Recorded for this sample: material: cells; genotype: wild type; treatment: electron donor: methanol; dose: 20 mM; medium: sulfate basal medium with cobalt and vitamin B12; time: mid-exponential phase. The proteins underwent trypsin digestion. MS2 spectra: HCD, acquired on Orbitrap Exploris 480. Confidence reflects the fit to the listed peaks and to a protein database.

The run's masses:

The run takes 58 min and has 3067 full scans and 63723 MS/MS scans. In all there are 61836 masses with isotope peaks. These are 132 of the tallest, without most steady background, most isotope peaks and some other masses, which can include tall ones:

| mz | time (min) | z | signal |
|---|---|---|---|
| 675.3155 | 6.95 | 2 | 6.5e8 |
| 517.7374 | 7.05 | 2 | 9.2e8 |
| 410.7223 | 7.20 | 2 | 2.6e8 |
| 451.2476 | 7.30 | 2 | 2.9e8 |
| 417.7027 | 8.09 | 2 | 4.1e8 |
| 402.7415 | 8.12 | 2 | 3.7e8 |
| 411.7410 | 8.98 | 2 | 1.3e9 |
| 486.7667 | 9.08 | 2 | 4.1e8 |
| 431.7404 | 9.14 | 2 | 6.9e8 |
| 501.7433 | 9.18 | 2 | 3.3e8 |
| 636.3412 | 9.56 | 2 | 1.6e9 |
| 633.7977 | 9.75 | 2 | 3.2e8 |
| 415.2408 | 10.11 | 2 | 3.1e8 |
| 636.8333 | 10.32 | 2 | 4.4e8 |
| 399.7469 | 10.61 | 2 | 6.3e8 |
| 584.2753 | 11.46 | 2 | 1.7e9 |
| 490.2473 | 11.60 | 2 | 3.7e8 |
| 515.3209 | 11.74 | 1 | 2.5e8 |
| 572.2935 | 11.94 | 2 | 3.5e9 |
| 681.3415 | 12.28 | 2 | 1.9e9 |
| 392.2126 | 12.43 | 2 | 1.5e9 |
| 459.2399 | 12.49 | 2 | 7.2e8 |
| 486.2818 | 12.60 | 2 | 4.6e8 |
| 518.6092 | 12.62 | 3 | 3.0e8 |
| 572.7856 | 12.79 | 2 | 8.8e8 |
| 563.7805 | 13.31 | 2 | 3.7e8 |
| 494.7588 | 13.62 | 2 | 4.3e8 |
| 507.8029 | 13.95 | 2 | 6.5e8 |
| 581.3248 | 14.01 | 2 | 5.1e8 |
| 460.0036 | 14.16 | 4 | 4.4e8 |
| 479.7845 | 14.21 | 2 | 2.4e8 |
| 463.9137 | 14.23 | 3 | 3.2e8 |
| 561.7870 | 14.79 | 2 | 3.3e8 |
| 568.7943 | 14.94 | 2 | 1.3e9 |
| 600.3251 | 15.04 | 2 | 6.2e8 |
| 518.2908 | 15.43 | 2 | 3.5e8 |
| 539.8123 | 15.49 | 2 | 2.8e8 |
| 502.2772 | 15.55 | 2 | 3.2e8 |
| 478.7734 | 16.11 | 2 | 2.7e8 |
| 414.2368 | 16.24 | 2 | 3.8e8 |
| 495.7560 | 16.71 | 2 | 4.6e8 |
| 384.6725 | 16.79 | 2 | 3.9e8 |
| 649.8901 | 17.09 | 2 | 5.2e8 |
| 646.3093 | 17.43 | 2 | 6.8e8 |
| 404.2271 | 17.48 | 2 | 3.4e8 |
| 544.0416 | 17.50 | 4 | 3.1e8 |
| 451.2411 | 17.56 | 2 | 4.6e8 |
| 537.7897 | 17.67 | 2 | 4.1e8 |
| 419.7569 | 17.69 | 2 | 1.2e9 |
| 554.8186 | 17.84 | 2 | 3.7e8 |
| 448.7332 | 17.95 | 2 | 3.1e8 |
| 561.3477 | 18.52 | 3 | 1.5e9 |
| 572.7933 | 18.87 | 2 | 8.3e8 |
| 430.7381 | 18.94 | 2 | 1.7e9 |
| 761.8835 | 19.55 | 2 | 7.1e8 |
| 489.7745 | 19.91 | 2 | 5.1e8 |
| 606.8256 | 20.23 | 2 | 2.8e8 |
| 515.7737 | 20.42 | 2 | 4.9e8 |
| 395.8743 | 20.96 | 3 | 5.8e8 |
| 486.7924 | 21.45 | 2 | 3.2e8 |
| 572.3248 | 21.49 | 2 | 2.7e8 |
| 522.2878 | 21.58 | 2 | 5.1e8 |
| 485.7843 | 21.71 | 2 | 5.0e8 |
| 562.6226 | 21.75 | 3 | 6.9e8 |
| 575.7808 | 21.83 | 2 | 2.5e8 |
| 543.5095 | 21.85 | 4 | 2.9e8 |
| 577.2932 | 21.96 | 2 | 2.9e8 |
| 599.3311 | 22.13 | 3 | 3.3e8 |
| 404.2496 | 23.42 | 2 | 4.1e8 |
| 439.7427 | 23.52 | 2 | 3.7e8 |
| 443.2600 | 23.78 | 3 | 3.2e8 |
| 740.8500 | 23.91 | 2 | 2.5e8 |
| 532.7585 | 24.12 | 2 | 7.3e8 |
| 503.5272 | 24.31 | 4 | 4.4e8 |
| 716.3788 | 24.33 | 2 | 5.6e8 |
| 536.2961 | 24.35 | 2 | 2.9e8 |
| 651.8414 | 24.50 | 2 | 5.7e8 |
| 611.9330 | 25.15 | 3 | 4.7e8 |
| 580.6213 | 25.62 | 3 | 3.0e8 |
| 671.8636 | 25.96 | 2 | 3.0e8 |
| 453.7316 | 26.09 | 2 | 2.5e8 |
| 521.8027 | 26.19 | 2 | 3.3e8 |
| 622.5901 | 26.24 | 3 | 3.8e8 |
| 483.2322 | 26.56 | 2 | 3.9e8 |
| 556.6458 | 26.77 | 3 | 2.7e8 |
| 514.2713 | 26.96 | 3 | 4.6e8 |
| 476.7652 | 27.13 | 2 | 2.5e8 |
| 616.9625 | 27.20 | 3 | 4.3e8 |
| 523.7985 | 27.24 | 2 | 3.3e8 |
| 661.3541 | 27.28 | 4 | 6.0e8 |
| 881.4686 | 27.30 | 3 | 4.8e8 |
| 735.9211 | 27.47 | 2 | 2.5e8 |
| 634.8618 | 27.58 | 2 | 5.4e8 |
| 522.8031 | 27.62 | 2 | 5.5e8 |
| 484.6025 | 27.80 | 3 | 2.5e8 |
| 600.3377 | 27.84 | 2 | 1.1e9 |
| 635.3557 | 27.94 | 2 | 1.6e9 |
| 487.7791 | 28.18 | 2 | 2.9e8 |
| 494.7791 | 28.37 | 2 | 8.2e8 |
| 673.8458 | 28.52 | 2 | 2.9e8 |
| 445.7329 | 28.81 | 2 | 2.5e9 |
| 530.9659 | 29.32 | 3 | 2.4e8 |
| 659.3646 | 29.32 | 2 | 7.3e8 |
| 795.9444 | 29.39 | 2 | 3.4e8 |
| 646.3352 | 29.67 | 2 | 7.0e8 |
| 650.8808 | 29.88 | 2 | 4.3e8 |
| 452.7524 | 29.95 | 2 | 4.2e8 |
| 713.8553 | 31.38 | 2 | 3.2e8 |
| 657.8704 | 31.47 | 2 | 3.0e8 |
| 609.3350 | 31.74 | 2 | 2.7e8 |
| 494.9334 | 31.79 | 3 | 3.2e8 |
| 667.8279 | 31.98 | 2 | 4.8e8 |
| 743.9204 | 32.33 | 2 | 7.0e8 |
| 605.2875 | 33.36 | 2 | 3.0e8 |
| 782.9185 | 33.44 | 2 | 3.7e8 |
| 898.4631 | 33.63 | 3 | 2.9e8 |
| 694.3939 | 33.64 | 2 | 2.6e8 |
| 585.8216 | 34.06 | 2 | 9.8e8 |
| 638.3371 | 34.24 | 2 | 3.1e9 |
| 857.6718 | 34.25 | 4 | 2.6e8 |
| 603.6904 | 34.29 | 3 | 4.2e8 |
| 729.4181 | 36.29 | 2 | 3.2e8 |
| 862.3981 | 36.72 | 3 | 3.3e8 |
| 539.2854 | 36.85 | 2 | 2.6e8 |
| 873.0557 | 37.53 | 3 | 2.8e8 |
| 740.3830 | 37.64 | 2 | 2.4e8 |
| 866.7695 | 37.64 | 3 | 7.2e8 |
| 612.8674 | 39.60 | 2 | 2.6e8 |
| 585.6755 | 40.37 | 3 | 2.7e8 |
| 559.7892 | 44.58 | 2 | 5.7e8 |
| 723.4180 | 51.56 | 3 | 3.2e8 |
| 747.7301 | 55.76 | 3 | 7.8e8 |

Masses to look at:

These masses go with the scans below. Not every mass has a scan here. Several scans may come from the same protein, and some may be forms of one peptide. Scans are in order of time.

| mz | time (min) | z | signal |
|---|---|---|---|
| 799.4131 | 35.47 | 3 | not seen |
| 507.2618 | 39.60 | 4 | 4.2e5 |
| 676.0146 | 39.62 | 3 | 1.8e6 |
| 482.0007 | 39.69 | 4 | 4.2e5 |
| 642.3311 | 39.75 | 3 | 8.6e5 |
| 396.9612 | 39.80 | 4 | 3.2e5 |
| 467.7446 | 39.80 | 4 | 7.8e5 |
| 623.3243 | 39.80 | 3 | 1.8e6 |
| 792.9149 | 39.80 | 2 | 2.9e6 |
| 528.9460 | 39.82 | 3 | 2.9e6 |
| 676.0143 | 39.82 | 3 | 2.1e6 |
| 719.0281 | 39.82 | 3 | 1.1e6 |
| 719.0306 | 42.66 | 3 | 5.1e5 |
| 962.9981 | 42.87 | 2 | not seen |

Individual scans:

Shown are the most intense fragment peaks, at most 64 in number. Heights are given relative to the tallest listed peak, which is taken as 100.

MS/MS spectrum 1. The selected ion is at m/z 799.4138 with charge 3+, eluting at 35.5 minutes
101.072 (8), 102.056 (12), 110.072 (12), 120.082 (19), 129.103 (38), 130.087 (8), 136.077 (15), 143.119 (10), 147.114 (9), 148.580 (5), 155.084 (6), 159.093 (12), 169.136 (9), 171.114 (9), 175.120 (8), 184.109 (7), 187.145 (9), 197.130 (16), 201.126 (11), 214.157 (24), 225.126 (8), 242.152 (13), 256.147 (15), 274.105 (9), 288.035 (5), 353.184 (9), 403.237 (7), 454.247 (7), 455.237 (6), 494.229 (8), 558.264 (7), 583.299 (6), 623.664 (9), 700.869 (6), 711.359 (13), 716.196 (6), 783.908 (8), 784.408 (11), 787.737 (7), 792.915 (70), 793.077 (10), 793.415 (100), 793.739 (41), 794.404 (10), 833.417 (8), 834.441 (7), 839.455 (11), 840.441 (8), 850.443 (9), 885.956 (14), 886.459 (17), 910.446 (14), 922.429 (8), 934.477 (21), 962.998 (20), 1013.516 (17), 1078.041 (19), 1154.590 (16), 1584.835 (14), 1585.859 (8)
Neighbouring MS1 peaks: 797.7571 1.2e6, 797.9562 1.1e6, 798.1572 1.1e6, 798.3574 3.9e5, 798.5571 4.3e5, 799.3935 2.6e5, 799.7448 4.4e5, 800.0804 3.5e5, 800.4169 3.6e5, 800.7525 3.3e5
Marked peaks: {"101.072": "a1", "102.056": "immonium E", "110.072": "immonium H", "120.082": "immonium F", "155.084": "GP internal", "159.093": "immonium W", "175.120": "y1", "214.157": "a2", "225.126": "b2-NH3", "242.152": "b2", "353.184": "b3-H2O", "583.299": "y5", "700.869": "y12++", "711.359": "y6", "783.908": "y14-H2O++", "784.408": "y14-NH3++", "792.915": "y14++", "793.415": "precursor-H2O+++", "793.739": "precursor-NH3+++", "834.441": "b15-H2O++", "839.455": "y7", "885.956": "y15++", "886.459": "y15++ iso1", "934.477": "y16++", "962.998": "y17++", "1013.516": "y18++", "1078.041": "y19++", "1154.590": "y10", "1584.835": "y14"}
Ranking:
- QLETGPWPSFVSDIKQEAAHR (99%)

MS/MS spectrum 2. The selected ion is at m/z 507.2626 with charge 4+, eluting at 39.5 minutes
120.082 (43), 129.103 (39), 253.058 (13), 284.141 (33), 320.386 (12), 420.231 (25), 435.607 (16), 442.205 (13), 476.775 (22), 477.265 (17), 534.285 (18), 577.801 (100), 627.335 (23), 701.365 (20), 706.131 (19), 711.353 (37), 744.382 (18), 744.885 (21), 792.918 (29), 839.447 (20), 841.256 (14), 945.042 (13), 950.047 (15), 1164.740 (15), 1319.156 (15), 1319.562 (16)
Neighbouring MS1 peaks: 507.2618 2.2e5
Compared with scan 1, this peptide measures about 370.20 Da lighter. The peaks in common include scan 1's y6, y7 and y14++.
Marked peaks: {"120.082": "immonium F", "284.141": "PW internal", "420.231": "y7++", "442.205": "b4", "476.775": "y8++", "534.285": "y9++", "577.801": "y10++", "627.335": "y11++", "711.353": "y6", "744.382": "y13++", "744.885": "y13++ iso1", "792.918": "y14++", "839.447": "y7"}
Ranking:
- TGPWPSFVSDIKQEAAHR (90%)

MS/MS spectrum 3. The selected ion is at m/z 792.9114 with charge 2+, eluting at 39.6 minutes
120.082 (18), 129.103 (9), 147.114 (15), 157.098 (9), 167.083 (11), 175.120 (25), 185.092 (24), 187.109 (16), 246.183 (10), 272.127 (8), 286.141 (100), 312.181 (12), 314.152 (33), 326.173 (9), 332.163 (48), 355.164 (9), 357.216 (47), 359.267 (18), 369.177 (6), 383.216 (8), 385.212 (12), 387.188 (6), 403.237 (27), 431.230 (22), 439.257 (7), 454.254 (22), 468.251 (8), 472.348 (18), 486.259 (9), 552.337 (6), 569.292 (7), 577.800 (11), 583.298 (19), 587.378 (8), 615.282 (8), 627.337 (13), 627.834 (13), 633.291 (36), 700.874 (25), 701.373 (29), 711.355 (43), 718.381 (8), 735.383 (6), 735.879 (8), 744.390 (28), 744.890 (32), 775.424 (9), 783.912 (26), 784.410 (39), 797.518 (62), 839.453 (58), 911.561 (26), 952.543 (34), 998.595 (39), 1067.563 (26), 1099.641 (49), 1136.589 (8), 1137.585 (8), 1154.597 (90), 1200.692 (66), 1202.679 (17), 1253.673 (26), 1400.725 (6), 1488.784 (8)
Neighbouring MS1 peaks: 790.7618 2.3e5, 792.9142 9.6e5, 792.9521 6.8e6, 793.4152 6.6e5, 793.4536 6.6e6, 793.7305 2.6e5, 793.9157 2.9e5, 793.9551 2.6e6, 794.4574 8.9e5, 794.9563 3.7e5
Compared with scan 2, the neutral mass is about 441.21 Da lighter. The peaks in common include that scan's y6, y7, y10++, y11++ and y13++.
Marked peaks: {"120.082": "immonium F", "157.098": "a2", "167.083": "b2-H2O", "175.120": "y1", "185.092": "b2", "187.109": "VS internal", "272.127": "EAA internal", "312.181": "y2", "314.152": "b3-H2O", "332.163": "b3", "357.216": "DIK internal", "383.216": "y3", "403.237": "a4", "431.230": "b4", "454.254": "y4", "569.292": "y10-NH3++", "577.800": "y10++", "583.298": "y5", "615.282": "b6-H2O", "627.337": "y11++", "627.834": "y11++ iso1", "633.291": "b6", "700.874": "y12++", "701.373": "y12++ iso1", "711.355": "y6", "735.383": "y13-H2O++", "735.879": "y13-NH3++", "744.390": "y13++", "744.890": "y13++ iso1", "783.912": "precursor-H2O++", "784.410": "precursor-NH3++", "839.453": "y7", "952.543": "y8", "1067.563": "y9", "1136.589": "y10-H2O", "1137.585": "y10-NH3", "1154.597": "y10", "1253.673": "y11", "1400.725": "y12"}
Ranking:
- PSFVSDIKQEAAHR (99%)

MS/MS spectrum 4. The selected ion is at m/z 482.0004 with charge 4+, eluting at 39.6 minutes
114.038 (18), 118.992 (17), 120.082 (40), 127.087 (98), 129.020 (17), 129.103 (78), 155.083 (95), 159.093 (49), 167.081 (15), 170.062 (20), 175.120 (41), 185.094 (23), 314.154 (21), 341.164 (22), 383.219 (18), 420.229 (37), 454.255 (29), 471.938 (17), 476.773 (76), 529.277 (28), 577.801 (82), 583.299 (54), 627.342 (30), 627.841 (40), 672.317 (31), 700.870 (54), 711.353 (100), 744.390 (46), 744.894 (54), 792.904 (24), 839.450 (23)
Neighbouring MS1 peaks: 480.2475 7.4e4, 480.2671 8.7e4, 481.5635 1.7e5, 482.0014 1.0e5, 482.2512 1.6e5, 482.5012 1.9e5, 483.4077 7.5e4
Relative to scan 2, this peptide measures about 101.05 Da lighter. The peaks in common include that scan's y6, y7, y7++, y8++, y10++, y11++, y13++ and y14++. Shifted by that mass: that scan's b4 to 341.164 (b3 here).
Marked peaks: {"120.082": "immonium F", "127.087": "a2", "155.083": "b2", "159.093": "immonium W", "167.081": "PS-H2O internal", "175.120": "y1", "185.094": "PS internal", "341.164": "b3", "383.219": "y3", "420.229": "y7++", "454.255": "y4", "476.773": "y8++", "577.801": "y10++", "583.299": "y5", "627.342": "y11++", "627.841": "y11++ iso1", "672.317": "b6", "700.870": "y12++", "711.353": "y6", "744.390": "y13++", "744.894": "y13++ iso1", "792.904": "y14++", "839.450": "y7"}
Ranking:
- GPWPSFVSDIKQEAAHR (98%)

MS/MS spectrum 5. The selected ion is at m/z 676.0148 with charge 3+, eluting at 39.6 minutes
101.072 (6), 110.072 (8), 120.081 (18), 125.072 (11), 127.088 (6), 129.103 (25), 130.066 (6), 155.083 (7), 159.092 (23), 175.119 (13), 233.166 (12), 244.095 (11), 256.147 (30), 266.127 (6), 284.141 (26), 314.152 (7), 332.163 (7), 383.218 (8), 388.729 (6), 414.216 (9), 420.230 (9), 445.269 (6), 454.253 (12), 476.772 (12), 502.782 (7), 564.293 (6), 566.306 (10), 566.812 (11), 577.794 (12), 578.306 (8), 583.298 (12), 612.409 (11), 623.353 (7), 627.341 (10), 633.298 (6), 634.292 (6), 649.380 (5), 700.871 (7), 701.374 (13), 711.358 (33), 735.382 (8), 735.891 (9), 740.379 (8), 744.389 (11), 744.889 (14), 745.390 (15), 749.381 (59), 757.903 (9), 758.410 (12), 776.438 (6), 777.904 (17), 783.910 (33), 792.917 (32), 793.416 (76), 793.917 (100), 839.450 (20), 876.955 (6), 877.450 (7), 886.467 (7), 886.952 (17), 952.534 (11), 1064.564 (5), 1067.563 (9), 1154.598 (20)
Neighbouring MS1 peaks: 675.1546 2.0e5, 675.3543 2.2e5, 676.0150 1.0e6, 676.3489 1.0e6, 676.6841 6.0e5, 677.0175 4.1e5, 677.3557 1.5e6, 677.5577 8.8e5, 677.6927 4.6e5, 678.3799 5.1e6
The same neutral mass as scan 2, in a different charge state and at about the same time. Shared peaks include scan 2's y6, y7, y7++, y8++, y10++, y11++, y13++ and y14++.
Marked peaks: {"101.072": "immonium Q", "110.072": "immonium H", "120.081": "immonium F", "159.092": "immonium W", "175.119": "y1", "314.152": "PSF-H2O internal", "332.163": "PSF internal", "383.218": "y3", "420.230": "y7++", "454.253": "y4", "476.772": "y8++", "577.794": "y10++", "583.298": "y5", "627.341": "y11++", "700.871": "y12++", "711.358": "y6", "735.382": "y13-H2O++", "744.389": "y13++", "744.889": "y13++ iso1", "745.390": "y13++ iso2", "783.910": "y14-H2O++", "792.917": "y14++", "839.450": "y7", "876.955": "y15-H2O++", "877.450": "y15-NH3++", "952.534": "y8", "1067.563": "y9", "1154.598": "y10"}
Ranking:
- TGPWPSFVSDIKQEAAHR (99%)

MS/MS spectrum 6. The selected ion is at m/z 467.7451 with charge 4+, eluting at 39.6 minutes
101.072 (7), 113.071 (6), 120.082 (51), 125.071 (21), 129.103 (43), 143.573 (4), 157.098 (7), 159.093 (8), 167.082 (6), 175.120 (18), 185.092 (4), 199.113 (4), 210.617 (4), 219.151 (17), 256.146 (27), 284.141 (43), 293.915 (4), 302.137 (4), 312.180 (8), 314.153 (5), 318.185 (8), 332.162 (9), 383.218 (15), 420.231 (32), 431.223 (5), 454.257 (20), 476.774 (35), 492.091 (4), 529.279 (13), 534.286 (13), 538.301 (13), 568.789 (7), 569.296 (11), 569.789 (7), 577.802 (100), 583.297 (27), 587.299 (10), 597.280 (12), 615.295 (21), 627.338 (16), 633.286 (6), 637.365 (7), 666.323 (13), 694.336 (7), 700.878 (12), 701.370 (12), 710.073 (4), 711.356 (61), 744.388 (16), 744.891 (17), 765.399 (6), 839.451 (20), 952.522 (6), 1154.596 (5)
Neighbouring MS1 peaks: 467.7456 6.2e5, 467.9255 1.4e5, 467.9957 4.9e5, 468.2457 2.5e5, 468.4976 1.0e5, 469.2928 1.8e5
Compared with scan 4, the neutral mass is about 57.02 Da lighter. The peaks in common include that scan's y6, y7, y7++, y8++, y10++, y11++, y12++ and y13++. Shifted by that mass: scan 4's b3 to 284.141 (b2 here), b6 to 615.295 (b5 here).
Marked peaks: {"101.072": "immonium Q", "120.082": "immonium F", "157.098": "PS-CO internal", "159.093": "immonium W", "167.082": "PS-H2O internal", "175.120": "y1", "185.092": "PS internal", "256.146": "a2", "284.141": "b2", "302.137": "VSD internal", "312.180": "y2", "314.153": "PSF-H2O internal", "318.185": "y8+++", "332.162": "PSF internal", "383.218": "y3", "420.231": "y7++", "454.257": "y4", "476.774": "y8++", "534.286": "y9++", "569.296": "y10-NH3++", "577.802": "y10++", "583.297": "y5", "587.299": "a5", "597.280": "b5-H2O", "615.295": "b5", "627.338": "y11++", "694.336": "y6-NH3", "700.878": "y12++", "711.356": "y6", "744.388": "y13++", "744.891": "y13++ iso1", "839.451": "y7", "1154.596": "y10"}
Ranking:
- PWPSFVSDIKQEAAHR (99%)

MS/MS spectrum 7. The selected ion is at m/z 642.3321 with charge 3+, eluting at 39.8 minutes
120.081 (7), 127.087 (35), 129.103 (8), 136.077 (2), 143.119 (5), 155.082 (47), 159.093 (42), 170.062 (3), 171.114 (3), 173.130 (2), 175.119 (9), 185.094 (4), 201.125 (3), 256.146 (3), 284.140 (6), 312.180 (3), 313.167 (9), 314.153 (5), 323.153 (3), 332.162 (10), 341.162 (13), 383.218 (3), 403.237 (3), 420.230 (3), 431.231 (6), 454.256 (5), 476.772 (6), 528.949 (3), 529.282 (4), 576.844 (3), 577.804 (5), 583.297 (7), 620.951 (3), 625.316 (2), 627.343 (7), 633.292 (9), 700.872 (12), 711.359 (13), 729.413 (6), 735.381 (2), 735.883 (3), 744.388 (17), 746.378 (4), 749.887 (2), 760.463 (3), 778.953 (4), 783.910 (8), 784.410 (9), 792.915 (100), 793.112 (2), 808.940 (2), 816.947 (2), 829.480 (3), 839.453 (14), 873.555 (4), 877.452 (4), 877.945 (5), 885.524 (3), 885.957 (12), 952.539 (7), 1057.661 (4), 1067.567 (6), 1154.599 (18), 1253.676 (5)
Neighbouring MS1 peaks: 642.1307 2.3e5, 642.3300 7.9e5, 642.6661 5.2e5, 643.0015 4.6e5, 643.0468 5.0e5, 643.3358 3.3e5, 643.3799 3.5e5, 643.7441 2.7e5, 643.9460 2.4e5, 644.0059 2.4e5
Same neutral mass as scan 4, at another charge and at about the same time. Shared peaks include that scan's y7, y7++, y8++, y10++, y11++, y12++, y13++ and y14++.
Marked peaks: {"120.081": "immonium F", "127.087": "a2", "155.082": "b2", "159.093": "immonium W", "175.119": "y1", "185.094": "PS internal", "256.146": "PW-CO internal", "284.140": "PW internal", "312.180": "y2", "313.167": "a3", "314.153": "PSF-H2O internal", "323.153": "b3-H2O", "332.162": "PSF internal", "341.162": "b3", "383.218": "y3", "420.230": "y7++", "431.231": "PSFV internal", "454.256": "y4", "476.772": "y8++", "528.949": "y14+++", "529.282": "y14+++ iso1", "577.804": "y10++", "583.297": "y5", "627.343": "y11++", "633.292": "PSFVSD internal", "700.872": "y12++", "711.359": "y6", "735.381": "y13-H2O++", "735.883": "y13-H2O++ iso1", "744.388": "y13++", "783.910": "y14-H2O++", "784.410": "y14-H2O++ iso1", "792.915": "y14++", "839.453": "y7", "885.957": "y15++", "952.539": "y8", "1067.567": "y9", "1154.599": "y10", "1253.676": "y11"}
Ranking:
- GPWPSFVSDIKQEAAHR (99%)

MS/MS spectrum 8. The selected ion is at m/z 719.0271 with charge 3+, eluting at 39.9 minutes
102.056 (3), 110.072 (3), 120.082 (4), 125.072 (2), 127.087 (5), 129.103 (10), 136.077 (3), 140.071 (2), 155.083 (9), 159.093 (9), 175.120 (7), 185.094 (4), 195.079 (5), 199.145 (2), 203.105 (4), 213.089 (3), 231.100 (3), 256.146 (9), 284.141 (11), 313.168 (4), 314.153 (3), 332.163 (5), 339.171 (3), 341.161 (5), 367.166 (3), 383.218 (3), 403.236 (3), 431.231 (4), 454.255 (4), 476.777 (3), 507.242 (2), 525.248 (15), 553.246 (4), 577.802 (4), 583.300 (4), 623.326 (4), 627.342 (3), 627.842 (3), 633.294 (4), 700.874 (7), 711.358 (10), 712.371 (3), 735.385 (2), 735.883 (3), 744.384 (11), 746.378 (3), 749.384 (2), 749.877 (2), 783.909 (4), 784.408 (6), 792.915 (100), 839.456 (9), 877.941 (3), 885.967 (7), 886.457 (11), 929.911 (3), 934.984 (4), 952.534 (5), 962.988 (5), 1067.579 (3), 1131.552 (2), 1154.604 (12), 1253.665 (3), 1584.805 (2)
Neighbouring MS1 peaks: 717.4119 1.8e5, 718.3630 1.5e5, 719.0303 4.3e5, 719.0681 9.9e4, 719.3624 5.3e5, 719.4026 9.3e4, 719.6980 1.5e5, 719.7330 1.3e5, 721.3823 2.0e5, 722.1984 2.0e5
Relative to scan 5, this peptide measures about 129.04 Da heavier. The peaks in common include scan 5's y8++, y9, y10, y10++, y11++, y12++, y13++ and y14++.
Marked peaks: {"102.056": "a1", "110.072": "immonium H", "120.082": "immonium F", "127.087": "GP-CO internal", "155.083": "GP internal", "159.093": "immonium W", "175.120": "y1", "185.094": "PS internal", "203.105": "a2", "213.089": "b2-H2O", "231.100": "b2", "256.146": "PW-CO internal", "284.141": "PW internal", "314.153": "PSF-H2O internal", "332.163": "PSF internal", "341.161": "GPW internal", "367.166": "b4-H2O", "383.218": "y3", "431.231": "PSFV internal", "454.255": "y4", "476.777": "y8++", "553.246": "b5-H2O", "577.802": "y10++", "583.300": "y5", "623.326": "y16+++", "627.342": "y11++", "627.842": "y11++ iso1", "633.294": "PSFVSD internal", "700.874": "y12++", "711.358": "y6", "735.385": "y13-H2O++", "735.883": "y13-NH3++", "744.384": "y13++", "783.909": "y14-H2O++", "784.408": "y14-NH3++", "792.915": "y14++", "839.456": "y7", "877.941": "b16-H2O++", "885.967": "y15++", "952.534": "y8", "962.988": "y17++", "1067.579": "y9", "1154.604": "y10", "1253.665": "y11", "1584.805": "y14"}
Ranking:
- ETGPWPSFVSDIKQEAAHR (99%)

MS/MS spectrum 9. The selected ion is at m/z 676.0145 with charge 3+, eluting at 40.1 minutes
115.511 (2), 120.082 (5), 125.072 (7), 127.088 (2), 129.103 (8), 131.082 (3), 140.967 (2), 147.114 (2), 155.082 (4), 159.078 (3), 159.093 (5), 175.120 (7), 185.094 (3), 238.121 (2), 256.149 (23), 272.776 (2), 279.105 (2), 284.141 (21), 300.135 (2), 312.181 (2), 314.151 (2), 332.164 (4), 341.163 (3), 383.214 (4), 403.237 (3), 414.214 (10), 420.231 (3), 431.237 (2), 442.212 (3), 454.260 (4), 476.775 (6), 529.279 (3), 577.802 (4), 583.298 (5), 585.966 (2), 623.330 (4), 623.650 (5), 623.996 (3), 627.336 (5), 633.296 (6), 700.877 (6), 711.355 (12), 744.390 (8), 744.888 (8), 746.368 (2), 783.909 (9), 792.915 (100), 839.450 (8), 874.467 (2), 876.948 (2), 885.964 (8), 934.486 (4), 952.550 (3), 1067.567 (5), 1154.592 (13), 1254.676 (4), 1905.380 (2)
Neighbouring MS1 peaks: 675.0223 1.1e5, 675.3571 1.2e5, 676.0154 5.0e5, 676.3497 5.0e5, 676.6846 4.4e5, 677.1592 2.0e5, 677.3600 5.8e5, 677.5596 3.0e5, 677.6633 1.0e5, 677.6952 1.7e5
Same neutral mass as scan 2, at another charge. The peaks in common include that scan's y6, y7, y7++, y8++, y10++, y11++, y13++ and y14++.
Marked peaks: {"120.082": "immonium F", "127.088": "GP-CO internal", "131.082": "a2", "155.082": "GP internal", "159.078": "b2", "159.093": "immonium W", "175.120": "y1", "185.094": "PS internal", "238.121": "b3-H2O", "256.149": "PW-CO internal", "284.141": "PW internal", "312.181": "y2", "314.151": "PSF-H2O internal", "332.164": "PSF internal", "341.163": "GPW internal", "383.214": "y3", "414.214": "a4", "420.231": "y7++", "442.212": "b4", "454.260": "y4", "476.775": "y8++", "577.802": "y10++", "583.298": "y5", "627.336": "y11++", "633.296": "PSFVSD internal", "700.877": "y12++", "711.355": "y6", "744.390": "y13++", "744.888": "y13++ iso1", "783.909": "y14-H2O++", "792.915": "y14++", "839.450": "y7", "876.948": "y15-H2O++", "885.964": "y15++", "934.486": "y16++", "952.550": "y8", "1067.567": "y9", "1154.592": "y10"}
Ranking:
- TGPWPSFVSDIKQEAAHR (99%)

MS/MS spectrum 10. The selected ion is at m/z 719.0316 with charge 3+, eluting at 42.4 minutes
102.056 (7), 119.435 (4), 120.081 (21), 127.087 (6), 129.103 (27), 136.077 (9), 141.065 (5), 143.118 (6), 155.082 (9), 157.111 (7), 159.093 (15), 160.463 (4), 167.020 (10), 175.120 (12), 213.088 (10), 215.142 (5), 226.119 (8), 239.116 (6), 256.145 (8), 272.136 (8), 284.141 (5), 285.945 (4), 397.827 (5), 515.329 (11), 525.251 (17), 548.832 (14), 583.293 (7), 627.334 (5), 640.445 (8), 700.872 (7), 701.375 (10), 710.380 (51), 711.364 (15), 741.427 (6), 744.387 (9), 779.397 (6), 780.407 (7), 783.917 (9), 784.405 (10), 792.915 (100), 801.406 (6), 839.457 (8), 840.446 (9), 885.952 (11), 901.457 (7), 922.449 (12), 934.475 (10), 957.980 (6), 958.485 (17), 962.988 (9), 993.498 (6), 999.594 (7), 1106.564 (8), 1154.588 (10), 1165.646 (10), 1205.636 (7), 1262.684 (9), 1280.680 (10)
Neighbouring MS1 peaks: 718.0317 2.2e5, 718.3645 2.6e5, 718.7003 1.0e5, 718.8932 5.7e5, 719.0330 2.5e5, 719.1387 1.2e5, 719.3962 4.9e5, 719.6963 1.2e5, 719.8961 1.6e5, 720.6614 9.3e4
Same precursor as scan 8, but 2 min later. Shared peaks include scan 8's y7, y10, y11++, y12++, y13++, y14++, y15++ and y17++.
Marked peaks: {"102.056": "a1", "120.081": "immonium F", "127.087": "GP-CO internal", "155.082": "GP internal", "157.111": "y1-H2O", "159.093": "immonium W", "175.120": "y1", "213.088": "b2-H2O", "256.145": "PW-CO internal", "284.141": "PW internal", "583.293": "y5", "627.334": "y11++", "700.872": "y12++", "701.375": "y12++ iso1", "711.364": "y6", "744.387": "y13++", "783.917": "y14-H2O++", "784.405": "y14-NH3++", "792.915": "y14++", "839.457": "y7", "885.952": "y15++", "922.449": "b17++", "934.475": "y16++", "962.988": "y17++", "1154.588": "y10"}
Ranking:
- ETGPWPSFVSDIKQEAAHR (99%)

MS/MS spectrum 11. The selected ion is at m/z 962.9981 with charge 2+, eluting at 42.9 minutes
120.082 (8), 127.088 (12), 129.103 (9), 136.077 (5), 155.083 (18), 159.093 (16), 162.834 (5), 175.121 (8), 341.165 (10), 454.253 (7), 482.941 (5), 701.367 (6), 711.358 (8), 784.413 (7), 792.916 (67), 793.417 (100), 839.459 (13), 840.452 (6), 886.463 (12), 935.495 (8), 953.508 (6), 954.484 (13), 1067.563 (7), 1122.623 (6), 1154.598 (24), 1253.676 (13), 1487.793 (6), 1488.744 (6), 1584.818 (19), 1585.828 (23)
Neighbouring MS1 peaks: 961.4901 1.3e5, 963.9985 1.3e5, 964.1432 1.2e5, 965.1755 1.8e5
Same neutral mass as scan 7, at another charge, but 3 min later. Shared peaks include scan 7's y1, y4, y6, y7, y9, y10, y11 and y14++.
Marked peaks: {"120.082": "immonium F", "127.088": "a2", "155.083": "b2", "159.093": "immonium W", "175.121": "y1", "341.165": "b3", "454.253": "y4", "711.358": "y6", "784.413": "y14-NH3++", "792.916": "y14++", "793.417": "y14++ iso1", "839.459": "y7", "935.495": "y8-NH3", "954.484": "precursor-NH3++", "1067.563": "y9", "1154.598": "y10", "1253.676": "y11", "1487.793": "y13", "1584.818": "y14", "1585.828": "y14 iso1"}
Ranking:
- GPWPSFVSDIKQEAAHR (98%)

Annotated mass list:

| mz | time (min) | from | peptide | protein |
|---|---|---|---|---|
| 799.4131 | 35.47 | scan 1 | QLETGPWPSFVSDIKQEAAHR | dsrA |
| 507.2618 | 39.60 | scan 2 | TGPWPSFVSDIKQEAAHR | dsrA |
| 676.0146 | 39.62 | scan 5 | TGPWPSFVSDIKQEAAHR | dsrA |
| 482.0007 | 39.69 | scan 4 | GPWPSFVSDIKQEAAHR | dsrA |
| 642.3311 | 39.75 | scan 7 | GPWPSFVSDIKQEAAHR | dsrA |
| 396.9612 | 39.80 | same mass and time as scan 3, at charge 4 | PSFVSDIKQEAAHR | dsrA |
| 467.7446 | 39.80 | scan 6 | PWPSFVSDIKQEAAHR | dsrA |
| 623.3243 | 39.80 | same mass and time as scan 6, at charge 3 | PWPSFVSDIKQEAAHR | dsrA |
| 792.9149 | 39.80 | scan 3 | PSFVSDIKQEAAHR | dsrA |
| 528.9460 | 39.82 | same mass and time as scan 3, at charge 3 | PSFVSDIKQEAAHR | dsrA |
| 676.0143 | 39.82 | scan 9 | TGPWPSFVSDIKQEAAHR | dsrA |
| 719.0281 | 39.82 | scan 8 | ETGPWPSFVSDIKQEAAHR | dsrA |
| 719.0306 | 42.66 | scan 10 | ETGPWPSFVSDIKQEAAHR | dsrA |
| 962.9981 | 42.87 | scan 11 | GPWPSFVSDIKQEAAHR | dsrA |

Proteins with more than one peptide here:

- Scans 1, 2, 3, 4, 5, 6, 7, 8, 9, 10 and 11: 6 peptides of Dissimilatory-type sulfite reductase subunit alpha (dsrA, A0A4P6I528, Solidesulfovibrio carbinolicus). These scans cover residues 11-31 of its 437 residues.